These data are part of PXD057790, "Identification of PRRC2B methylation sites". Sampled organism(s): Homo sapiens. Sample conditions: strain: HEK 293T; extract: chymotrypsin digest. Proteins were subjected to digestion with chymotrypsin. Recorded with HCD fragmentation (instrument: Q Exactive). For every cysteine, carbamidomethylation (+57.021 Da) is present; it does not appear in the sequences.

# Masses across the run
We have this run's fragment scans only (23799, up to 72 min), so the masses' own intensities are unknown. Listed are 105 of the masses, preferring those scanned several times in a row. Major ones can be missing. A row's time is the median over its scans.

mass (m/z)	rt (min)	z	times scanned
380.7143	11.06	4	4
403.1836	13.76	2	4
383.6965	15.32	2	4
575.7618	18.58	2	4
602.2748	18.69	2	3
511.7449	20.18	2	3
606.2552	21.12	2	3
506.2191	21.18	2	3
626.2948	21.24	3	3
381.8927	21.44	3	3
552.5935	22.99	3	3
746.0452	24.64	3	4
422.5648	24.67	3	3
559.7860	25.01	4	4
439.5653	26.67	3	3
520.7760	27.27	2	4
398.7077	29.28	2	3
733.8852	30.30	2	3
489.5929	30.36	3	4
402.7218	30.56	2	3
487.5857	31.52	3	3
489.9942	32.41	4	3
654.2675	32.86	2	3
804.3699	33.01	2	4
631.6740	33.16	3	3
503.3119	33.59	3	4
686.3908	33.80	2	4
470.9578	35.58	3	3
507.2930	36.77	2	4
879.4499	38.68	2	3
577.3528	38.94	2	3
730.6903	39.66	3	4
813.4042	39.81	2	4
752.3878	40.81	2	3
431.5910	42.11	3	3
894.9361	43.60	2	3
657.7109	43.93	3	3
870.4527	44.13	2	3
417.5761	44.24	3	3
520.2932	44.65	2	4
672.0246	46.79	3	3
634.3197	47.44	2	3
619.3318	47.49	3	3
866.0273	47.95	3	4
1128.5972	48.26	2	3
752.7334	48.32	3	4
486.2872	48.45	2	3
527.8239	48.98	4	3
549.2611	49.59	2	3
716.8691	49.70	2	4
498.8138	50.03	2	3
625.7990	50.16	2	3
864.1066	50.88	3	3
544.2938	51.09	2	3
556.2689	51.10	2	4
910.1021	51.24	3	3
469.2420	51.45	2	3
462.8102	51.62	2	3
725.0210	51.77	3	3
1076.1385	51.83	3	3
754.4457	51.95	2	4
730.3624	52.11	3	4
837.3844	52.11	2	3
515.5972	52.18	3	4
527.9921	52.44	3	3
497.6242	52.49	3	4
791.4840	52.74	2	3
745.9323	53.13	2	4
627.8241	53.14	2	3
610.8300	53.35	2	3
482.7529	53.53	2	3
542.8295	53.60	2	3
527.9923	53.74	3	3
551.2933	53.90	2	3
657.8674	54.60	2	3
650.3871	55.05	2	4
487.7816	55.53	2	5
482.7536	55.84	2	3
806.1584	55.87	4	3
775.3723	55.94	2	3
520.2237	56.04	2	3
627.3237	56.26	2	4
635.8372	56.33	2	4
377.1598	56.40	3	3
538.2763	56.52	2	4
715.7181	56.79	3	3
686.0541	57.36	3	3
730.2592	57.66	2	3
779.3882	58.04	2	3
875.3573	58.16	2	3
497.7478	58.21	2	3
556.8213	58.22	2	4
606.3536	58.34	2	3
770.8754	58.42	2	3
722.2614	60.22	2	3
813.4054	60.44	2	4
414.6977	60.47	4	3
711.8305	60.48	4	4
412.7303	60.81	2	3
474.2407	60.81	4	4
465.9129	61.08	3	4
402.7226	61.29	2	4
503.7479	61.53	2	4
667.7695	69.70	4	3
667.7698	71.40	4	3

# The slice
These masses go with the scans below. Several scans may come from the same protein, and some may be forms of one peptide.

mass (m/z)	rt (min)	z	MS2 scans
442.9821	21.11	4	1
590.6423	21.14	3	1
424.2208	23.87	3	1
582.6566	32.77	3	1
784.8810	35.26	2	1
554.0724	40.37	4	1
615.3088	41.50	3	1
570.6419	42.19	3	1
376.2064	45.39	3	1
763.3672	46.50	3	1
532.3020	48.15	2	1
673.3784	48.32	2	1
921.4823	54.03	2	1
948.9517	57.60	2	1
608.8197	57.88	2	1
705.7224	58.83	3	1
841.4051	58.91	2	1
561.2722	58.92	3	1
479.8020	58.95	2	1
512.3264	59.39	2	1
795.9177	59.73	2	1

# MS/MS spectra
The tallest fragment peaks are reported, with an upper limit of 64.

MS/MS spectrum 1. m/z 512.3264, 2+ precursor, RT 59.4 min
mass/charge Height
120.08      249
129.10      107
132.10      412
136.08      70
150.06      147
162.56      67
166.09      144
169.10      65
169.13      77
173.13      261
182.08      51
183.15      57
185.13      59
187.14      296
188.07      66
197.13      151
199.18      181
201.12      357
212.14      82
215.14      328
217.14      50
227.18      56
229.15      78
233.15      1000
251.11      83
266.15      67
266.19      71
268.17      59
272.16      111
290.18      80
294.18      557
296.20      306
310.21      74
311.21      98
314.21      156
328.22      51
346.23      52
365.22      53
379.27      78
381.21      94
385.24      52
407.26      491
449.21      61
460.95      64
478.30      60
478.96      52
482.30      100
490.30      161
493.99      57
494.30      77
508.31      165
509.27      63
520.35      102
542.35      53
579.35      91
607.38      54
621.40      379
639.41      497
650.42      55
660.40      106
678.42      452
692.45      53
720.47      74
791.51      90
Peak assignments: 132.10 = y1 +L | 233.15 = y2 +T | 346.23 = y3 +L | 542.35 = y5 +PV | 639.41 = y6 +P | 201.12 = b2 +IS | 314.21 = b3 +L | 385.24 = b4 +A | 482.30 = b5 +P | 579.35 = b6 +P | 678.42 = b7 +V | 791.51 = b8 +L | 215.14 = y2-H2O | 328.22 = y3-H2O | 621.40 = y6-H2O | 296.20 = b3-H2O | 660.40 = b7-H2O | 173.13 = a2 | 650.42 = a7 | 169.10 = AP internal | 169.13 = PV-CO internal | 185.13 = LA internal | 197.13 = PV internal | 266.15 = APP internal | 272.16 = SLA internal | 294.18 = PPV internal | 310.21 = PVL internal | 365.22 = APPV internal | 407.26 = PPVL internal | 508.31 = PPVLT internal
Best candidate: ISLAPPVLTL
Match probability: 99%
Source protein: Ubiquitin carboxyl-terminal hydrolase 16 (USP16, Q9Y5T5)

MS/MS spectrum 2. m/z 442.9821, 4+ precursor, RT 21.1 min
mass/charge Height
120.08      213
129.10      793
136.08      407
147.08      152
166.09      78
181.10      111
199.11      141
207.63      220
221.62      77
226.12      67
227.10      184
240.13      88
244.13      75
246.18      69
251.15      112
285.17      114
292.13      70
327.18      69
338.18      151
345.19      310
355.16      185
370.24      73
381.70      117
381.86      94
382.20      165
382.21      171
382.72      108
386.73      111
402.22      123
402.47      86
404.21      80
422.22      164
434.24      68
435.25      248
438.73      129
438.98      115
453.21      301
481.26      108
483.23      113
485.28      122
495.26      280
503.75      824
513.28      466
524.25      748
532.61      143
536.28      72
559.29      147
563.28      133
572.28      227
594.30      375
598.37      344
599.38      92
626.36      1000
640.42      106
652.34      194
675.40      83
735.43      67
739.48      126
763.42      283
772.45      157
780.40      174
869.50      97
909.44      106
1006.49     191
Peak assignments: 338.18 = y2 +RY | 453.21 = y3 +D | 524.25 = y4 +A | 652.34 = y5 +K | 780.40 = y6 +Q | 909.44 = y7 +E | 1006.49 = y8 +P | 503.75 = y8^2 | 572.28 = y9^2 +H | 381.86 = y9^3 | 345.19 = b3 +RTS | 221.62 = b4^2 +P | 513.28 = b5 +A | 626.36 = b6 +L | 763.42 = b7 +H | 382.21 = b7^2 | 559.29 = b10^2 +PEQ | 381.70 = y6-H2O^2 | 563.28 = y9-H2O^2 | 327.18 = b3-H2O | 485.28 = a5 | 598.37 = a6 | 735.43 = a7 | 438.73 = precursor-NH3^4 | 199.11 = PE-CO internal | 227.10 = PE internal | 251.15 = LH internal | 355.16 = PEQ internal | 136.08 = imm(Y) | 438.98 = precursor-NH3^4 iso1
Best candidate: RTSPALHPEQKADRY
Match probability: 99%
Source protein: Activating signal cointegrator 1 complex subunit 2 (ASCC2, Q9H1I8)

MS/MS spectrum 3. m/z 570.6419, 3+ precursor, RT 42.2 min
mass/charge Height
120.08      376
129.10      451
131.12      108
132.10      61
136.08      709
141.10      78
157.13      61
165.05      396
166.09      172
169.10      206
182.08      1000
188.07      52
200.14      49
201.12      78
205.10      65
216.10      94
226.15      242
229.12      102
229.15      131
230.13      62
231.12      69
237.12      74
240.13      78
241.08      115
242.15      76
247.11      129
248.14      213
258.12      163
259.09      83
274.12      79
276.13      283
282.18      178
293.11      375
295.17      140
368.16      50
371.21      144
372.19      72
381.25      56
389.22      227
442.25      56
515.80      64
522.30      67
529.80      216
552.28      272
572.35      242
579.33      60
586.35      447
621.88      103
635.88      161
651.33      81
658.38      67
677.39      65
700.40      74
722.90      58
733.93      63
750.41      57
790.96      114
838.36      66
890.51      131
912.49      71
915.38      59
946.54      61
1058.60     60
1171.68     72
Peak assignments: 182.08 = y1 +Y | 226.15 = b2 +KP | 389.22 = b7^2 | 890.51 = b8 +I | 1058.60 = b10 +PA | 529.80 = b10^2 | 1171.68 = b11 +L | 586.35 = b11^2 | 635.88 = b12^2 +V | 700.40 = b13^2 +E | 293.11 = y2-H2O | 282.18 = IPA internal | 381.25 = PALV internal | 552.28 = PPKDN internal | 136.08 = imm(Y)
Best candidate: KPPPKDNIPALVEEY
Match probability: 99%
Source protein: Activating signal cointegrator 1 complex subunit 2 (ASCC2, Q9H1I8)

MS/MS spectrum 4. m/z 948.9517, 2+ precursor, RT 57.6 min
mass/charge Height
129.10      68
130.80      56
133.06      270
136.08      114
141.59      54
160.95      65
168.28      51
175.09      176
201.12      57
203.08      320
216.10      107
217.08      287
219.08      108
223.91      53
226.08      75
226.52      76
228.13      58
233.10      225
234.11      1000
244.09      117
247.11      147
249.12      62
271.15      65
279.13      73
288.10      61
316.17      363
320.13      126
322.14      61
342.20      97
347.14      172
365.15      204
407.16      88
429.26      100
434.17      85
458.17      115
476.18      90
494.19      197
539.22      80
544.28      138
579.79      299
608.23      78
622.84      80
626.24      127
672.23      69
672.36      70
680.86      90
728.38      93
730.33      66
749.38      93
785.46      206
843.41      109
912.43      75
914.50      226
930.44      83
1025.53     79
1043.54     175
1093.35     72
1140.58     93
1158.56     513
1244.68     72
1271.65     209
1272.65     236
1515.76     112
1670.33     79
Peak assignments: 133.06 = y1 +N | 234.11 = y2 +T | 365.15 = y3 +M | 539.22 = y5 +SS | 626.24 = y6 +S | 203.08 = b2 +AM | 316.17 = b3 +I | 429.26 = b4 +I | 544.28 = b5 +D | 672.36 = b6 +K | 785.46 = b7 +L | 914.50 = b8 +E | 1043.54 = b9 +E | 1158.56 = b10 +D | 579.79 = b10^2 | 1271.65 = b11 +I | 216.10 = y2-H2O | 217.08 = y2-NH3 | 347.14 = y3-H2O | 434.17 = y4-H2O | 608.23 = y6-H2O | 1025.53 = b9-H2O | 1140.58 = b10-H2O | 175.09 = a2 | 201.12 = IS internal | 219.08 = SM internal | 233.10 = MT internal | 320.13 = SMT internal | 342.20 = IID internal | 407.16 = SSMT internal | 1272.65 = b11 iso1
Best candidate: AMIIDKLEEDISSSMTN
Match probability: 99%
Source protein: Poly(rC)-binding protein 2 (PCBP2, Q15366)

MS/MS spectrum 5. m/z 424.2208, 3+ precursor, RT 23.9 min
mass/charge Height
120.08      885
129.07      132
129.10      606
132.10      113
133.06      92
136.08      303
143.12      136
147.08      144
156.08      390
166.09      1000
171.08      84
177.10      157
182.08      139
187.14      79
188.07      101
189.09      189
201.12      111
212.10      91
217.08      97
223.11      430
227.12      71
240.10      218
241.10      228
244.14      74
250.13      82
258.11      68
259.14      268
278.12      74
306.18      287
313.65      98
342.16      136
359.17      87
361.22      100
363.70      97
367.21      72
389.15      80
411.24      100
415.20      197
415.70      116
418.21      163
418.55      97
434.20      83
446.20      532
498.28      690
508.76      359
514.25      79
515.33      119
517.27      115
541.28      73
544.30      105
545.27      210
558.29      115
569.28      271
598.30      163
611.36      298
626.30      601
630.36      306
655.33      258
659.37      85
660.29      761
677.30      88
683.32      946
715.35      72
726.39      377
Peak assignments: 156.08 = y1 +H | 411.24 = y3 +RV | 498.28 = y4 +S | 611.36 = y5 +L | 306.18 = y5^2 | 726.39 = y6 +D | 363.70 = y6^2 | 244.14 = b2 +SR | 359.17 = b3 +D | 446.20 = b4 +S | 545.27 = b5 +V | 660.29 = b6 +D | 508.76 = b9^2 +LSR | 558.29 = b10^2 +V | 227.12 = b2-NH3 | 517.27 = a5 | 418.55 = precursor-NH3^3
Best candidate: SRDSVDLSRVH
Match probability: 99%
Source protein: Activating signal cointegrator 1 complex subunit 2 (ASCC2, Q9H1I8)

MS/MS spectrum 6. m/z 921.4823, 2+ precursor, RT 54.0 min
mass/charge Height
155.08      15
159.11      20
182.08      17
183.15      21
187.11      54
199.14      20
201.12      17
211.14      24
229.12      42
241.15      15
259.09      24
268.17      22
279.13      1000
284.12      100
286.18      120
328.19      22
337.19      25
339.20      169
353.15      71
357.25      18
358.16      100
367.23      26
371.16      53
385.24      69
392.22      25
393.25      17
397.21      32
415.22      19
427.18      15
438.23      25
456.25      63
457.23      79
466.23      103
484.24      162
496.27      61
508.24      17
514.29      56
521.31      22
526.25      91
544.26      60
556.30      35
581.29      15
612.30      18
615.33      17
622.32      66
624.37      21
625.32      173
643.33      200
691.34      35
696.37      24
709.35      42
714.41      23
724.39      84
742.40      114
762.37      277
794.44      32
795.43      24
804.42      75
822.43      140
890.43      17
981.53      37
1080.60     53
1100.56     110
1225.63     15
Peak assignments: 182.08 = y1 +Y | 279.13 = y2 +P | 392.22 = y3 +L | 762.37 = y7 | 890.43 = y8 +Q | 1100.56 = y10 +PL | 187.11 = b2 +SV | 286.18 = b3 +V | 385.24 = b4 +V | 514.29 = b5 +E | 643.33 = b6 +E | 742.40 = b7 +V | 1080.60 = b10 +PLQ | 268.17 = b3-H2O | 367.23 = b4-H2O | 496.27 = b5-H2O | 625.32 = b6-H2O | 724.39 = b7-H2O | 159.11 = a2 | 357.25 = a4 | 615.33 = a6 | 714.41 = a7 | 155.08 = PG internal | 183.15 = PL-CO internal | 199.14 = VV internal | 201.12 = SL internal | 211.14 = PL internal | 229.12 = VE internal | 259.09 = EE internal | 284.12 = PGE internal | 328.19 = VVE internal | 339.20 = PLQ internal | 358.16 = VEE internal | 371.16 = PGES internal | 457.23 = VVEE internal | 484.24 = PGESL internal | 581.29 = PGESLP internal | 622.32 = PLQPGE internal
Best candidate: SVVVEEVPLQPGESLPY
Match probability: 99%
Source protein: Activating signal cointegrator 1 complex subunit 2 (ASCC2, Q9H1I8)

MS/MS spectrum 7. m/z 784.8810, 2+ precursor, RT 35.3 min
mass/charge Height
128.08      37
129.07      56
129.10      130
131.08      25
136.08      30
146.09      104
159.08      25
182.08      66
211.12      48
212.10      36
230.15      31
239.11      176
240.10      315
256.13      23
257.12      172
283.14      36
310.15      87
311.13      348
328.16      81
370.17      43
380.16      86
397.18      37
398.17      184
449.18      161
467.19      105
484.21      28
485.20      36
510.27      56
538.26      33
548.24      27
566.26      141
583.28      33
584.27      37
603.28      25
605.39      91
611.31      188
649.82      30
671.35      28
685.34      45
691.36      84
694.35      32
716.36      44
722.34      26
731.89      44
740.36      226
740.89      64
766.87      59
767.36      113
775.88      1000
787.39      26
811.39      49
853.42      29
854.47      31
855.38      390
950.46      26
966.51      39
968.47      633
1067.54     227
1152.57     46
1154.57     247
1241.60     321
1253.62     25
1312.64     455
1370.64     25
Peak assignments: 182.08 = y1 +Y | 510.27 = y4 +RTA | 611.31 = y5 +T | 740.36 = y6 +E | 855.38 = y7 +D | 968.47 = y8 +L | 1067.54 = y9 +V | 1154.57 = y10 +S | 1241.60 = y11 +S | 1312.64 = y12 +A | 257.12 = b2 +QQ | 328.16 = b3 +A | 694.35 = b13^2 | 722.34 = y6-H2O | 950.46 = y8-H2O | 239.11 = b2-H2O | 240.10 = b2-NH3 | 310.15 = b3-H2O | 311.13 = b3-NH3 | 397.18 = b4-H2O | 398.17 = b4-NH3 | 484.21 = b5-H2O | 485.20 = b5-NH3 | 583.28 = b6-H2O | 584.27 = b6-NH3 | 811.39 = b8-H2O | 649.82 = b12-H2O^2 | 685.34 = b13-H2O^2 | 775.88 = precursor-H2O^2 | 131.08 = AS-CO internal | 159.08 = AS internal | 136.08 = imm(Y)
Best candidate: QQASSVLDETRTAY
Match probability: 99%
Source protein: Activating signal cointegrator 1 complex subunit 2 (ASCC2, Q9H1I8)

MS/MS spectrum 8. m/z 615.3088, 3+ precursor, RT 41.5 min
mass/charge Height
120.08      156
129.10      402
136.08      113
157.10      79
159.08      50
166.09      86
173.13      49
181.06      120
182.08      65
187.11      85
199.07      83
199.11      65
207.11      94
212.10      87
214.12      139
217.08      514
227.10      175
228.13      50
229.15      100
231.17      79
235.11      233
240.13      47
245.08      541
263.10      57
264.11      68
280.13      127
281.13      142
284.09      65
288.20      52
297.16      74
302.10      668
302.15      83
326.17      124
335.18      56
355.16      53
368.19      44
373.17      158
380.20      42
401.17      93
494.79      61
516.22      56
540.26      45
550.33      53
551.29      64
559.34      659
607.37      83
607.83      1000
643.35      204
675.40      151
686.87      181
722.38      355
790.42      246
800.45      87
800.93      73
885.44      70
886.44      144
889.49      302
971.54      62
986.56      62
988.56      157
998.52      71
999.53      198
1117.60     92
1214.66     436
Peak assignments: 288.20 = y2 +RL | 675.40 = y5 +MQK | 790.42 = y6 +D | 889.49 = y7 +V | 988.56 = y8 +V | 494.79 = y8^2 | 1117.60 = y9 +E | 1214.66 = y10 +P | 607.83 = y10^2 | 643.35 = y11^2 +A | 686.87 = y12^2 +S | 722.38 = y13^2 +A | 245.08 = b2 +DE | 302.10 = b3 +G | 401.17 = b4 +V | 971.54 = y8-NH3 | 284.09 = b3-H2O | 217.08 = a2 | 373.17 = a4 | 129.10 = GV-CO internal | 157.10 = GV internal | 159.08 = AS internal | 199.11 = PE-CO internal | 227.10 = PE internal | 228.13 = GVA internal | 326.17 = PEV internal | 540.26 = PEVVD internal
Best candidate: DEGVASAPEVVDMQKRL
Match probability: 90%
Source protein: Activating signal cointegrator 1 complex subunit 2 (ASCC2, Q9H1I8)

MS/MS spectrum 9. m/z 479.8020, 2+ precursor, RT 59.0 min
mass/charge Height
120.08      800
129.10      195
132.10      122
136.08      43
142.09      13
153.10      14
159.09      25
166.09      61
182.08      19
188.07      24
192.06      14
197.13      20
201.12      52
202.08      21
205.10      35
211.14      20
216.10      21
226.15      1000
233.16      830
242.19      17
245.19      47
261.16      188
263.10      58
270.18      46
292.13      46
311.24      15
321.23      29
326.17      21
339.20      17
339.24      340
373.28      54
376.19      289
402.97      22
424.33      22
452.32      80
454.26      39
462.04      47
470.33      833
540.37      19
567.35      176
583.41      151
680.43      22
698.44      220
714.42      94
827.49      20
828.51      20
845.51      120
Peak assignments: 132.10 = y1 +L | 245.19 = y2 +I | 373.28 = y3 +K | 470.33 = y4 +P | 583.41 = y5 +I | 698.44 = y6 +D | 845.51 = y7 +F | 261.16 = b2 +LF | 376.19 = b3 +D | 714.42 = b6 +IPK | 452.32 = y4-H2O | 680.43 = y6-H2O | 233.16 = a2 | 211.14 = IP internal | 226.15 = PK internal | 242.19 = KI internal | 263.10 = FD internal | 326.17 = DIP internal | 339.24 = IPK internal | 454.26 = DIPK internal | 120.08 = imm(F)
Best candidate: LFDIPKIL
Match probability: 99%
Source protein: Activating signal cointegrator 1 complex subunit 2 (ASCC2, Q9H1I8)

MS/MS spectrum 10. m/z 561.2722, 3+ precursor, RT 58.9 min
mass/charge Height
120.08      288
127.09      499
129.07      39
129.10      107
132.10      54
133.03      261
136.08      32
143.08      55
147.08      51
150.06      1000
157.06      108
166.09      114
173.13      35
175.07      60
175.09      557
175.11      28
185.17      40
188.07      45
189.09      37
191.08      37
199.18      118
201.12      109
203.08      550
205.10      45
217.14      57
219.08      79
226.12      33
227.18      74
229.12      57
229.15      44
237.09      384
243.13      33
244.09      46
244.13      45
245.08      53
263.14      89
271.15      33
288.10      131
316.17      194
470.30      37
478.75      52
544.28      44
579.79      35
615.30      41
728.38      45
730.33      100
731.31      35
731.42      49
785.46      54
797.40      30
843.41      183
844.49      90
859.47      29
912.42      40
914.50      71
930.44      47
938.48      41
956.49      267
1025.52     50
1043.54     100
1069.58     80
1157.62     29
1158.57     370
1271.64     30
Compared with scan 4, the neutral mass is about 215.09 Da lighter. Recurring here: that scan's b3, b5, b7, b8, b9, b10, b10^2 and b11. Shifted by that mass: that scan's y3 to 150.06 (y1 here).
Peak assignments: 150.06 = y1 +M | 237.09 = y2 +S | 203.08 = b2 +AM | 316.17 = b3 +I | 544.28 = b5 +ID | 785.46 = b7 +KL | 914.50 = b8 +E | 1043.54 = b9 +E | 1158.57 = b10 +D | 579.79 = b10^2 | 1271.64 = b11 +I | 219.08 = y2-H2O | 1025.52 = b9-H2O | 175.09 = a2 | 147.08 = SS-CO internal | 157.06 = SS-H2O internal | 173.13 = IS-CO internal | 175.07 = SS internal | 199.18 = II-CO internal | 201.12 = IS internal | 227.18 = II internal | 229.12 = ID internal | 243.13 = LE internal | 244.13 = DK internal | 245.08 = ED internal | 470.30 = IIDK internal
Best candidate: AMIIDKLEEDISSSM
Match probability: 99%
Source protein: Poly(rC)-binding protein 2 (PCBP2, Q15366)

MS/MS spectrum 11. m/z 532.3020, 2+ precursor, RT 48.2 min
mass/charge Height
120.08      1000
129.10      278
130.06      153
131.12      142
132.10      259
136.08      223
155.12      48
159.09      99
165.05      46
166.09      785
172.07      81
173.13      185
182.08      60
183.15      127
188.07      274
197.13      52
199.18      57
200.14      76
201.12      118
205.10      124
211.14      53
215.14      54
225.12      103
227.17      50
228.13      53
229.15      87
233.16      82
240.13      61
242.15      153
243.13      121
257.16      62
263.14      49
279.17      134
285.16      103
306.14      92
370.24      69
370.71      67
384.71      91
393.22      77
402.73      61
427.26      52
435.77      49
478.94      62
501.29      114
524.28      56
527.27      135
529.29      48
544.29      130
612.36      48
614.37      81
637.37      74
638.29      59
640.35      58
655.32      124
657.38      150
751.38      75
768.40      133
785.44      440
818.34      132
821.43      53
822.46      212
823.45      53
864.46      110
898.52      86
Peak assignments: 166.09 = y1 +F | 279.17 = y2 +I | 822.46 = y7 | 242.15 = b2 +LQ | 370.24 = b3 +K | 501.29 = b4 +M | 614.37 = b5 +I | 785.44 = b7 +GN | 898.52 = b8 +I | 225.12 = b2-NH3 | 768.40 = b7-NH3 | 384.71 = b7-NH3^2 | 172.07 = GN internal | 200.14 = NI-CO internal | 228.13 = NI internal | 257.16 = QK internal | 285.16 = IGN internal | 120.08 = imm(F)
Best candidate: LQKMIGNIF
Match probability: 95%
Source protein: Activating signal cointegrator 1 complex subunit 2 (ASCC2, Q9H1I8)

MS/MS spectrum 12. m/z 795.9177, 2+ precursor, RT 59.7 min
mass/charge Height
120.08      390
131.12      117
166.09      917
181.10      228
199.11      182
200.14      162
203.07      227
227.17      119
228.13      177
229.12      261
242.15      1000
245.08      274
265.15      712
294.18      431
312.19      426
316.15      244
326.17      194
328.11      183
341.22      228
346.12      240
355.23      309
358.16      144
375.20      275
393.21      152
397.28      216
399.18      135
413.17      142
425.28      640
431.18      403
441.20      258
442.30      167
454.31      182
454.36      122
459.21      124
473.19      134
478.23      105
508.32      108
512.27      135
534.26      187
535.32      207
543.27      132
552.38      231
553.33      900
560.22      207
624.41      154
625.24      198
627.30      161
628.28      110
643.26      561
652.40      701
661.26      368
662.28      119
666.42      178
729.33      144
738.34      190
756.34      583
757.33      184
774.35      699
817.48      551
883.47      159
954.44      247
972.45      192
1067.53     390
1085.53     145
Peak assignments: 166.09 = y1 +F | 265.15 = y2 +V | 393.21 = y3 +Q | 817.48 = y7 | 203.07 = b2 +SD | 316.15 = b3 +L | 431.18 = b4 +D | 560.22 = b5 +E | 661.26 = b6 +T | 774.35 = b7 +L | 972.45 = b9 +PT | 1085.53 = b10 +I | 375.20 = y3-H2O | 413.17 = b4-H2O | 643.26 = b6-H2O | 756.34 = b7-H2O | 954.44 = b9-H2O | 1067.53 = b10-H2O | 294.18 = TLP-H2O internal | 312.19 = TLP internal | 328.11 = DET-H2O internal | 341.22 = LQV internal | 346.12 = DET internal | 355.23 = ILQ internal | 358.16 = LDE internal | 425.28 = LPTI internal | 459.21 = LDET internal | 473.19 = DLDE internal | 553.33 = PTILQ internal | 652.40 = PTILQV internal | 120.08 = imm(F)
Best candidate: SDLDETLPTILQVF
Match probability: 99%
Source protein: Activating signal cointegrator 1 complex subunit 2 (ASCC2, Q9H1I8)

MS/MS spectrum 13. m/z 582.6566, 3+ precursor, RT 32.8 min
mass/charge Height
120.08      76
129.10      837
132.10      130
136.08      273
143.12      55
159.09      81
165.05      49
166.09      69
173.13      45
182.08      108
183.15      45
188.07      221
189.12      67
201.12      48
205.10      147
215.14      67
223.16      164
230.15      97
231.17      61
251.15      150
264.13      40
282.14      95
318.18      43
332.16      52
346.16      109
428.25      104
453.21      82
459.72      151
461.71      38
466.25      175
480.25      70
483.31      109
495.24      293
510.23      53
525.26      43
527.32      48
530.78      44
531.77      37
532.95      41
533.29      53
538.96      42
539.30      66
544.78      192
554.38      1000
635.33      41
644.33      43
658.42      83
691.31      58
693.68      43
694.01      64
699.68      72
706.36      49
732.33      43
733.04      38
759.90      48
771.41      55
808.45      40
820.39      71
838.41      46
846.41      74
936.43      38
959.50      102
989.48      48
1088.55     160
Peak assignments: 132.10 = y1 +L | 231.17 = y2 +V | 658.42 = y6 | 251.15 = b2 +HI | 453.21 = b4 +SD | 691.31 = b6 +TH | 346.16 = b6^2 | 459.72 = b8^2 +VQ | 989.48 = b9 +A | 495.24 = b9^2 | 1088.55 = b10 +V | 544.78 = b10^2 | 223.16 = a2 | 428.25 = PTTK internal | 527.32 = PTTKV internal
Best candidate: HISDTHVQAVPTTKVL
Match probability: 99%
Source protein: Ubiquitin carboxyl-terminal hydrolase 16 (USP16, Q9Y5T5)

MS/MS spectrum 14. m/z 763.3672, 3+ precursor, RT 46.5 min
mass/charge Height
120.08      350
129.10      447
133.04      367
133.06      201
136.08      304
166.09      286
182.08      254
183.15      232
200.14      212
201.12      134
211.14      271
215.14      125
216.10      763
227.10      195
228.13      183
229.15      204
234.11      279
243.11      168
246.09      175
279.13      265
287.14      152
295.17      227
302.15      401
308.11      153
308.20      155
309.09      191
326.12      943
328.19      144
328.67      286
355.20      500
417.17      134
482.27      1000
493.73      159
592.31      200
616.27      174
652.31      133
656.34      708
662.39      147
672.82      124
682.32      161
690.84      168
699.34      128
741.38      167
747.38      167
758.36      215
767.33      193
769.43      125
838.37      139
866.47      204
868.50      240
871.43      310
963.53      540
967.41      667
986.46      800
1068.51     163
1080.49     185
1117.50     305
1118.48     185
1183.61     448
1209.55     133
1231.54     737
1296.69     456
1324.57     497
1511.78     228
Peak assignments: 302.15 = y2 +PW | 656.34 = y5 +PEK | 328.67 = y5^2 | 769.43 = y6 +I | 866.47 = y7 +P | 963.53 = y8 +P | 482.27 = y8^2 | 652.31 = b6 | 767.33 = b7 +D | 838.37 = b8 +A | 967.41 = b9 +E | 1080.49 = b10 +I | 1209.55 = b11 +E | 1324.57 = b12 +D | 308.20 = PPI internal | 355.20 = PEK internal | 662.39 = PPIPEK internal
Best candidate: VHSNDVDAEIEDPPIPEKPW picked at isotope +1
Match probability: 99%
Source protein: SWI/SNF complex subunit SMARCC1 (SMARCC1, Q92922)

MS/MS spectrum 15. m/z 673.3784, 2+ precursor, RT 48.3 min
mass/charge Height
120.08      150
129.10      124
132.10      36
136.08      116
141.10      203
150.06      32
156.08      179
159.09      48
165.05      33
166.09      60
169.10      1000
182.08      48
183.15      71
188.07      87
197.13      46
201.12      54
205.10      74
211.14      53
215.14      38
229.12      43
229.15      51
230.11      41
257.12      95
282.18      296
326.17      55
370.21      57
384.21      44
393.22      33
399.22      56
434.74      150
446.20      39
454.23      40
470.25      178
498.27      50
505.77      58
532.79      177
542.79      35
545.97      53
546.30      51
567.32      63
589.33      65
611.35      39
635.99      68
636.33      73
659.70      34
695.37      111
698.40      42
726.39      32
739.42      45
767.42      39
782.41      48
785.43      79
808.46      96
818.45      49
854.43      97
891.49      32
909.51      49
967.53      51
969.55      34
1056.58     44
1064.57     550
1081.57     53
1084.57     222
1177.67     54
Peak assignments: 156.08 = y1 +H | 257.12 = y2 +T | 370.21 = y3 +I | 498.27 = y4 +Q | 611.35 = y5 +L | 739.42 = y6 +Q | 854.43 = y7 +D | 967.53 = y8 +L | 1064.57 = y9 +P | 532.79 = y9^2 | 1177.67 = y10 +L | 589.33 = y10^2 | 169.10 = b2 +PA | 282.18 = b3 +L | 141.10 = a2 | 183.15 = LP-CO internal | 197.13 = IT-H2O internal | 201.12 = LD-CO internal | 211.14 = LP internal | 215.14 = IT internal | 229.12 = LD internal | 326.17 = PLD internal | 454.23 = PLDQ internal | 567.32 = PLDQL internal | 695.37 = PLDQLQ internal
Best candidate: PALPLDQLQITH
Match probability: 99%
Source protein: Activating signal cointegrator 1 complex subunit 2 (ASCC2, Q9H1I8)

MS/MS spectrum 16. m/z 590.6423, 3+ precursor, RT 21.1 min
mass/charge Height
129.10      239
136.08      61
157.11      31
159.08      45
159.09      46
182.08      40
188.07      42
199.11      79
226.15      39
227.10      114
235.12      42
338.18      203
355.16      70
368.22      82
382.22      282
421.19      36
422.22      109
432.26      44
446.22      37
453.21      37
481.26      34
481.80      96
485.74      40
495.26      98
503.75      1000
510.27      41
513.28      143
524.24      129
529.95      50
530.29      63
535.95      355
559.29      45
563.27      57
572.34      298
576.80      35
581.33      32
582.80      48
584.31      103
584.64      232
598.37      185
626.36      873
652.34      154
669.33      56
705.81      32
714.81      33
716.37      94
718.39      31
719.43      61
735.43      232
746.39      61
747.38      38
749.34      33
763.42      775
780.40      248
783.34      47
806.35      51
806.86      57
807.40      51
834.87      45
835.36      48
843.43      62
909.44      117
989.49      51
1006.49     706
Peak assignments: 182.08 = y1 +Y | 338.18 = y2 +R | 453.21 = y3 +D | 524.24 = y4 +A | 652.34 = y5 +K | 780.40 = y6 +Q | 909.44 = y7 +E | 1006.49 = y8 +P | 503.75 = y8^2 | 513.28 = b5 | 626.36 = b6 +L | 763.42 = b7 +H | 382.22 = b7^2 | 495.26 = b9^2 +PE | 559.29 = b10^2 +Q | 716.37 = b13^2 +KAD | 446.22 = y7-H2O^2 | 563.27 = y9-H2O^2 | 747.38 = y13-H2O^2 | 746.39 = b7-NH3 | 598.37 = a6 | 735.43 = a7 | 584.31 = precursor-H2O^3 | 584.64 = precursor-NH3^3 | 199.11 = PE-CO internal | 227.10 = PE internal | 235.12 = HP internal | 355.16 = PEQ internal | 136.08 = imm(Y)
Best candidate: RTSPALHPEQKADRY picked at isotope +1
Match probability: 99%
Source protein: Activating signal cointegrator 1 complex subunit 2 (ASCC2, Q9H1I8)

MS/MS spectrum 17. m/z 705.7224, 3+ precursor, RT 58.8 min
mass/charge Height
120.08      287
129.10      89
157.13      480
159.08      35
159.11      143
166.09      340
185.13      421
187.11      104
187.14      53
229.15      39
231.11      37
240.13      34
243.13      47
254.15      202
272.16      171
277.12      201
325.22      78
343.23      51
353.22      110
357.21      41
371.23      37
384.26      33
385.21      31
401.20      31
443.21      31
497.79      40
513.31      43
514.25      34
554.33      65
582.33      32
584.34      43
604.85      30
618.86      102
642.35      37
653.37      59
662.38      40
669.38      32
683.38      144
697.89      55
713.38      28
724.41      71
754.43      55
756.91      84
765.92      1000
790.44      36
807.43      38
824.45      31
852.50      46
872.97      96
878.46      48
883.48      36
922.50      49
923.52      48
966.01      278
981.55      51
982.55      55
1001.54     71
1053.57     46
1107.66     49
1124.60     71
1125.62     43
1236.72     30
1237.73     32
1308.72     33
Peak assignments: 166.09 = y1 +F | 807.43 = y7 | 878.46 = y8 +A | 765.92 = y15^2 | 872.97 = y17^2 +VD | 922.50 = y18^2 +V | 966.01 = y19^2 +S | 1001.54 = y20^2 +A | 185.13 = b2 +LA | 272.16 = b3 +S | 371.23 = b4 +V | 1308.72 = b14 | 754.43 = b16^2 +KA | 277.12 = y2-H2O | 756.91 = y15-H2O^2 | 254.15 = b3-H2O | 353.22 = b4-H2O | 157.13 = a2 | 343.23 = a4 | 159.08 = AS internal | 159.11 = SV-CO internal | 187.11 = SV internal | 243.13 = LE internal | 357.21 = ASVV internal | 384.26 = KAAL internal | 385.21 = AALE internal | 401.20 = SVVD internal | 443.21 = ALEE internal | 120.08 = imm(F)
Best candidate: LASVVDPRVASAAAKAALEEF
Match probability: 90%
Source protein: SWI/SNF complex subunit SMARCC1 (SMARCC1, Q92922)

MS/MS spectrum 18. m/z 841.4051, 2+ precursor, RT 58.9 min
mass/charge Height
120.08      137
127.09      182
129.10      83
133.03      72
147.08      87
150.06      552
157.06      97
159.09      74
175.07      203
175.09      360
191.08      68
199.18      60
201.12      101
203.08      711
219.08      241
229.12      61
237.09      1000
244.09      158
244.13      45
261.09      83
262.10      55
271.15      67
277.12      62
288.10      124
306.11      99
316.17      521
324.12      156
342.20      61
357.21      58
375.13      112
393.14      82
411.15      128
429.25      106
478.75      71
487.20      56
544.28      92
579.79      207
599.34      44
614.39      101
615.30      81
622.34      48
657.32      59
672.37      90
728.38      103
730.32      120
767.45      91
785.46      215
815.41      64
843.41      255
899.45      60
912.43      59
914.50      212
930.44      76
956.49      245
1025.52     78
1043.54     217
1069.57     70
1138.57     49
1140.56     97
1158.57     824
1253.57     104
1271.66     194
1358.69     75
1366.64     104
The same neutral mass as scan 10, in a different charge state and at about the same time. Recurring here: scan 10's b7, b8, b9, b10, b10^2, b11, y1 and y2.
Peak assignments: 150.06 = y1 +M | 237.09 = y2 +S | 324.12 = y3 +S | 411.15 = y4 +S | 1366.64 = y12 | 203.08 = b2 +AM | 316.17 = b3 +I | 429.25 = b4 +I | 544.28 = b5 +D | 672.37 = b6 +K | 785.46 = b7 +L | 914.50 = b8 +E | 1043.54 = b9 +E | 1158.57 = b10 +D | 579.79 = b10^2 | 1271.66 = b11 +I | 1358.69 = b12 +S | 219.08 = y2-H2O | 306.11 = y3-H2O | 393.14 = y4-H2O | 767.45 = b7-H2O | 1140.56 = b10-H2O | 175.09 = a2 | 147.08 = SS-CO internal | 157.06 = SS-H2O internal | 175.07 = SS internal | 201.12 = IS internal | 229.12 = ID internal | 244.09 = SSS-H2O internal | 244.13 = DK internal | 262.10 = SSS internal | 342.20 = IID internal | 357.21 = IDK internal | 487.20 = LEED internal
Best candidate: AMIIDKLEEDISSSM
Match probability: 99%
Source protein: Poly(rC)-binding protein 2 (PCBP2, Q15366)

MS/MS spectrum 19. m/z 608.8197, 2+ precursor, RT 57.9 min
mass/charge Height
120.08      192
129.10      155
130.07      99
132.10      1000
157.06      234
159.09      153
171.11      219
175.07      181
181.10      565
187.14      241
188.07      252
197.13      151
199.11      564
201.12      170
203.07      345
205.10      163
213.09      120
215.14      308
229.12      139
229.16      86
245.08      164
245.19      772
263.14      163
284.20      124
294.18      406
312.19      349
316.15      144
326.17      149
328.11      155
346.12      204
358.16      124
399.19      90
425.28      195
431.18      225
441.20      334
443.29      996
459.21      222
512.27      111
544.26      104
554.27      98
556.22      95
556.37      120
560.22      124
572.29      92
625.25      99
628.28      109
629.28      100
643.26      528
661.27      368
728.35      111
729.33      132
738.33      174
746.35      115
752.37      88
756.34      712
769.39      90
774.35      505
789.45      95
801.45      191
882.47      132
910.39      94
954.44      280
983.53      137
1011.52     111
Compared with scan 12, this peptide measures about 374.20 Da lighter. Shared peaks include that scan's b2, b3, b4, b5, b6 and b7. Shifted by that mass: that scan's y7 to 443.29 (y4 here).
Peak assignments: 132.10 = y1 +L | 245.19 = y2 +I | 443.29 = y4 +PT | 556.37 = y5 +L | 203.07 = b2 +SD | 316.15 = b3 +L | 431.18 = b4 +D | 560.22 = b5 +E | 661.27 = b6 +T | 774.35 = b7 +L | 425.28 = y4-H2O | 643.26 = b6-H2O | 756.34 = b7-H2O | 954.44 = b9-H2O | 175.07 = a2 | 746.35 = a7 | 171.11 = PT-CO internal | 181.10 = PT-H2O internal | 187.14 = TL-CO internal | 197.13 = TL-H2O internal | 199.11 = PT internal | 201.12 = DL-CO internal | 215.14 = TL internal | 229.12 = DL internal | 245.08 = DE internal | 294.18 = TLP-H2O internal | 312.19 = TLP internal | 328.11 = DET-H2O internal | 346.12 = DET internal | 358.16 = LDE internal | 459.21 = LDET internal
Best candidate: SDLDETLPTIL
Match probability: 99%
Source protein: Activating signal cointegrator 1 complex subunit 2 (ASCC2, Q9H1I8)

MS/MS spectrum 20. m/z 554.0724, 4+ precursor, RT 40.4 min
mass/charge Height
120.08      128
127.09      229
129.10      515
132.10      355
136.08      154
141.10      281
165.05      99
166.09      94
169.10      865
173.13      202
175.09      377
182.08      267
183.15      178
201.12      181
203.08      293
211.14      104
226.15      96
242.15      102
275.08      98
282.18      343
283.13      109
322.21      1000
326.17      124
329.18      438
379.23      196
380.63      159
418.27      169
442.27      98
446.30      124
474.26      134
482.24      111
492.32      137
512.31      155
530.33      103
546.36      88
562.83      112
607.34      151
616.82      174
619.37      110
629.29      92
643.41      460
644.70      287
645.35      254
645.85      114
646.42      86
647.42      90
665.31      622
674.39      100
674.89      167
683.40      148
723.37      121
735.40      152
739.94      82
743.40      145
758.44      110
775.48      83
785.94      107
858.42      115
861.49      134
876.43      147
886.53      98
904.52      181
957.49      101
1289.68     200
Peak assignments: 132.10 = y1 +L | 418.27 = y4 +TGK | 546.36 = y5 +K | 643.41 = y6 +P | 322.21 = y6^2 | 758.44 = y7 +D | 886.53 = y8 +K | 562.83 = y10^2 +TH | 619.37 = y11^2 +I | 683.40 = y12^2 +Q | 739.94 = y13^2 +L | 861.49 = y15^2 +DQ | 644.70 = y17^3 +PL | 169.10 = b2 +PA | 282.18 = b3 +L | 379.23 = b4 +P | 492.32 = b5 +L | 607.34 = b6 +D | 735.40 = b7 +Q | 785.94 = b14^2 | 201.12 = y4-NH3^2 | 674.39 = y12-H2O^2 | 674.89 = y12-NH3^2 | 141.10 = a2 | 183.15 = LP-CO internal | 211.14 = LP internal | 226.15 = PK internal | 242.15 = QL internal | 326.17 = PLD internal | 482.24 = THKD internal
Best candidate: PALPLDQLQITHKDPKTGKL
Match probability: 99%
Source protein: Activating signal cointegrator 1 complex subunit 2 (ASCC2, Q9H1I8)

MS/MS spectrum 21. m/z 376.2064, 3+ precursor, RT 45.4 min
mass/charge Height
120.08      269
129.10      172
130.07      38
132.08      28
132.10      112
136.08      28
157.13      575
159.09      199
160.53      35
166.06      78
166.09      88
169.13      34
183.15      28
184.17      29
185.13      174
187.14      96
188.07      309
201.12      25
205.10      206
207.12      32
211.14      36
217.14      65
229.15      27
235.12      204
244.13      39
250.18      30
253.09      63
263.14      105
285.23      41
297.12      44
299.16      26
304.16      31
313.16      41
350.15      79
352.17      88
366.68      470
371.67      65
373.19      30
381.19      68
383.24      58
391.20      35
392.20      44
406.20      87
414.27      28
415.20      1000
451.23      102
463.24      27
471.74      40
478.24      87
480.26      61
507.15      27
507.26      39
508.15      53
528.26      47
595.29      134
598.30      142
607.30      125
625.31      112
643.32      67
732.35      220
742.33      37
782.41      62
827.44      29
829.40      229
Peak assignments: 205.10 = y1 +W | 352.17 = y2 +F | 480.26 = y3 +K | 595.29 = y4 +D | 732.35 = y5 +H | 366.68 = y5^2 | 829.40 = y6 +P | 415.20 = y6^2 | 471.74 = y7^2 +L | 507.26 = y8^2 +A | 185.13 = b2 +LA | 463.24 = y3-NH3 | 406.20 = y6-H2O^2 | 157.13 = a2 | 183.15 = LP-CO internal | 207.12 = PH-CO internal | 211.14 = LP internal | 235.12 = PH internal | 244.13 = DK internal | 253.09 = HD internal | 350.15 = PHD internal | 381.19 = HDK internal | 391.20 = DKF internal | 478.24 = PHDK internal | 528.26 = HDKF internal | 625.31 = PHDKF internal | 120.08 = imm(F) | 159.09 = imm(W)
Best candidate: LALPHDKFW
Match probability: 99%
Source protein: Activating signal cointegrator 1 complex subunit 2 (ASCC2, Q9H1I8)

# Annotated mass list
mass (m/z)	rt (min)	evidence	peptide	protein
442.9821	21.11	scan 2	RTSPALHPEQKADRY	ASCC2
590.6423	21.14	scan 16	RTSPALHPEQKADRY picked at isotope +1	ASCC2
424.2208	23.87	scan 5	SRDSVDLSRVH	ASCC2
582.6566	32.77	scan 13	HISDTHVQAVPTTKVL	USP16
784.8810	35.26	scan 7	QQASSVLDETRTAY	ASCC2
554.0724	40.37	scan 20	PALPLDQLQITHKDPKTGKL	ASCC2
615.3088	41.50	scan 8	DEGVASAPEVVDMQKRL	ASCC2
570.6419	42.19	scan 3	KPPPKDNIPALVEEY	ASCC2
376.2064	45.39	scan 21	LALPHDKFW	ASCC2
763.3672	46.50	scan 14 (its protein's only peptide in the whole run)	VHSNDVDAEIEDPPIPEKPW picked at isotope +1	SMARCC1 (rests on one peptide)
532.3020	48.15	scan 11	LQKMIGNIF	ASCC2
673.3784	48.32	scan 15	PALPLDQLQITH	ASCC2
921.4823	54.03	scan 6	SVVVEEVPLQPGESLPY	ASCC2
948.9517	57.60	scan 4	AMIIDKLEEDISSSMTN	PCBP2
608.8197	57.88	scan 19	SDLDETLPTIL	ASCC2
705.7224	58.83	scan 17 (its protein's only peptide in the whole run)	LASVVDPRVASAAAKAALEEF	SMARCC1 (rests on one peptide)
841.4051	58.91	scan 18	AMIIDKLEEDISSSM	PCBP2
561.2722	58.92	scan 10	AMIIDKLEEDISSSM	PCBP2
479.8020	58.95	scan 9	LFDIPKIL	ASCC2
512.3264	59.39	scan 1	ISLAPPVLTL	USP16
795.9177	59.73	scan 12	SDLDETLPTILQVF	ASCC2

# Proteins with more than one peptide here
- Scans 1 and 13: 2 peptides of Ubiquitin carboxyl-terminal hydrolase 16 (USP16, Q9Y5T5). These scans cover residues 686-695 and 795-810 of its 823 residues.
- Scans 2, 3, 5, 6, 7, 8, 9, 11, 12, 15, 16, 19, 20 and 21: 13 peptides of Activating signal cointegrator 1 complex subunit 2 (ASCC2, Q9H1I8). These scans cover residues 2-36, 41-55, 70-78, 103-119, 155-162, 176-184, 192-205, 381-394, 549-559 and 591-607 of its 757 residues.
- Scans 4, 10 and 18: 2 peptides of Poly(rC)-binding protein 2 (PCBP2, Q15366). These scans cover residues 73-89 of its 365 residues.
- Scans 14 and 17: 2 peptides of SWI/SNF complex subunit SMARCC1 (SMARCC1, Q92922). These scans cover residues 244-263 and 702-722 of its 1105 residues.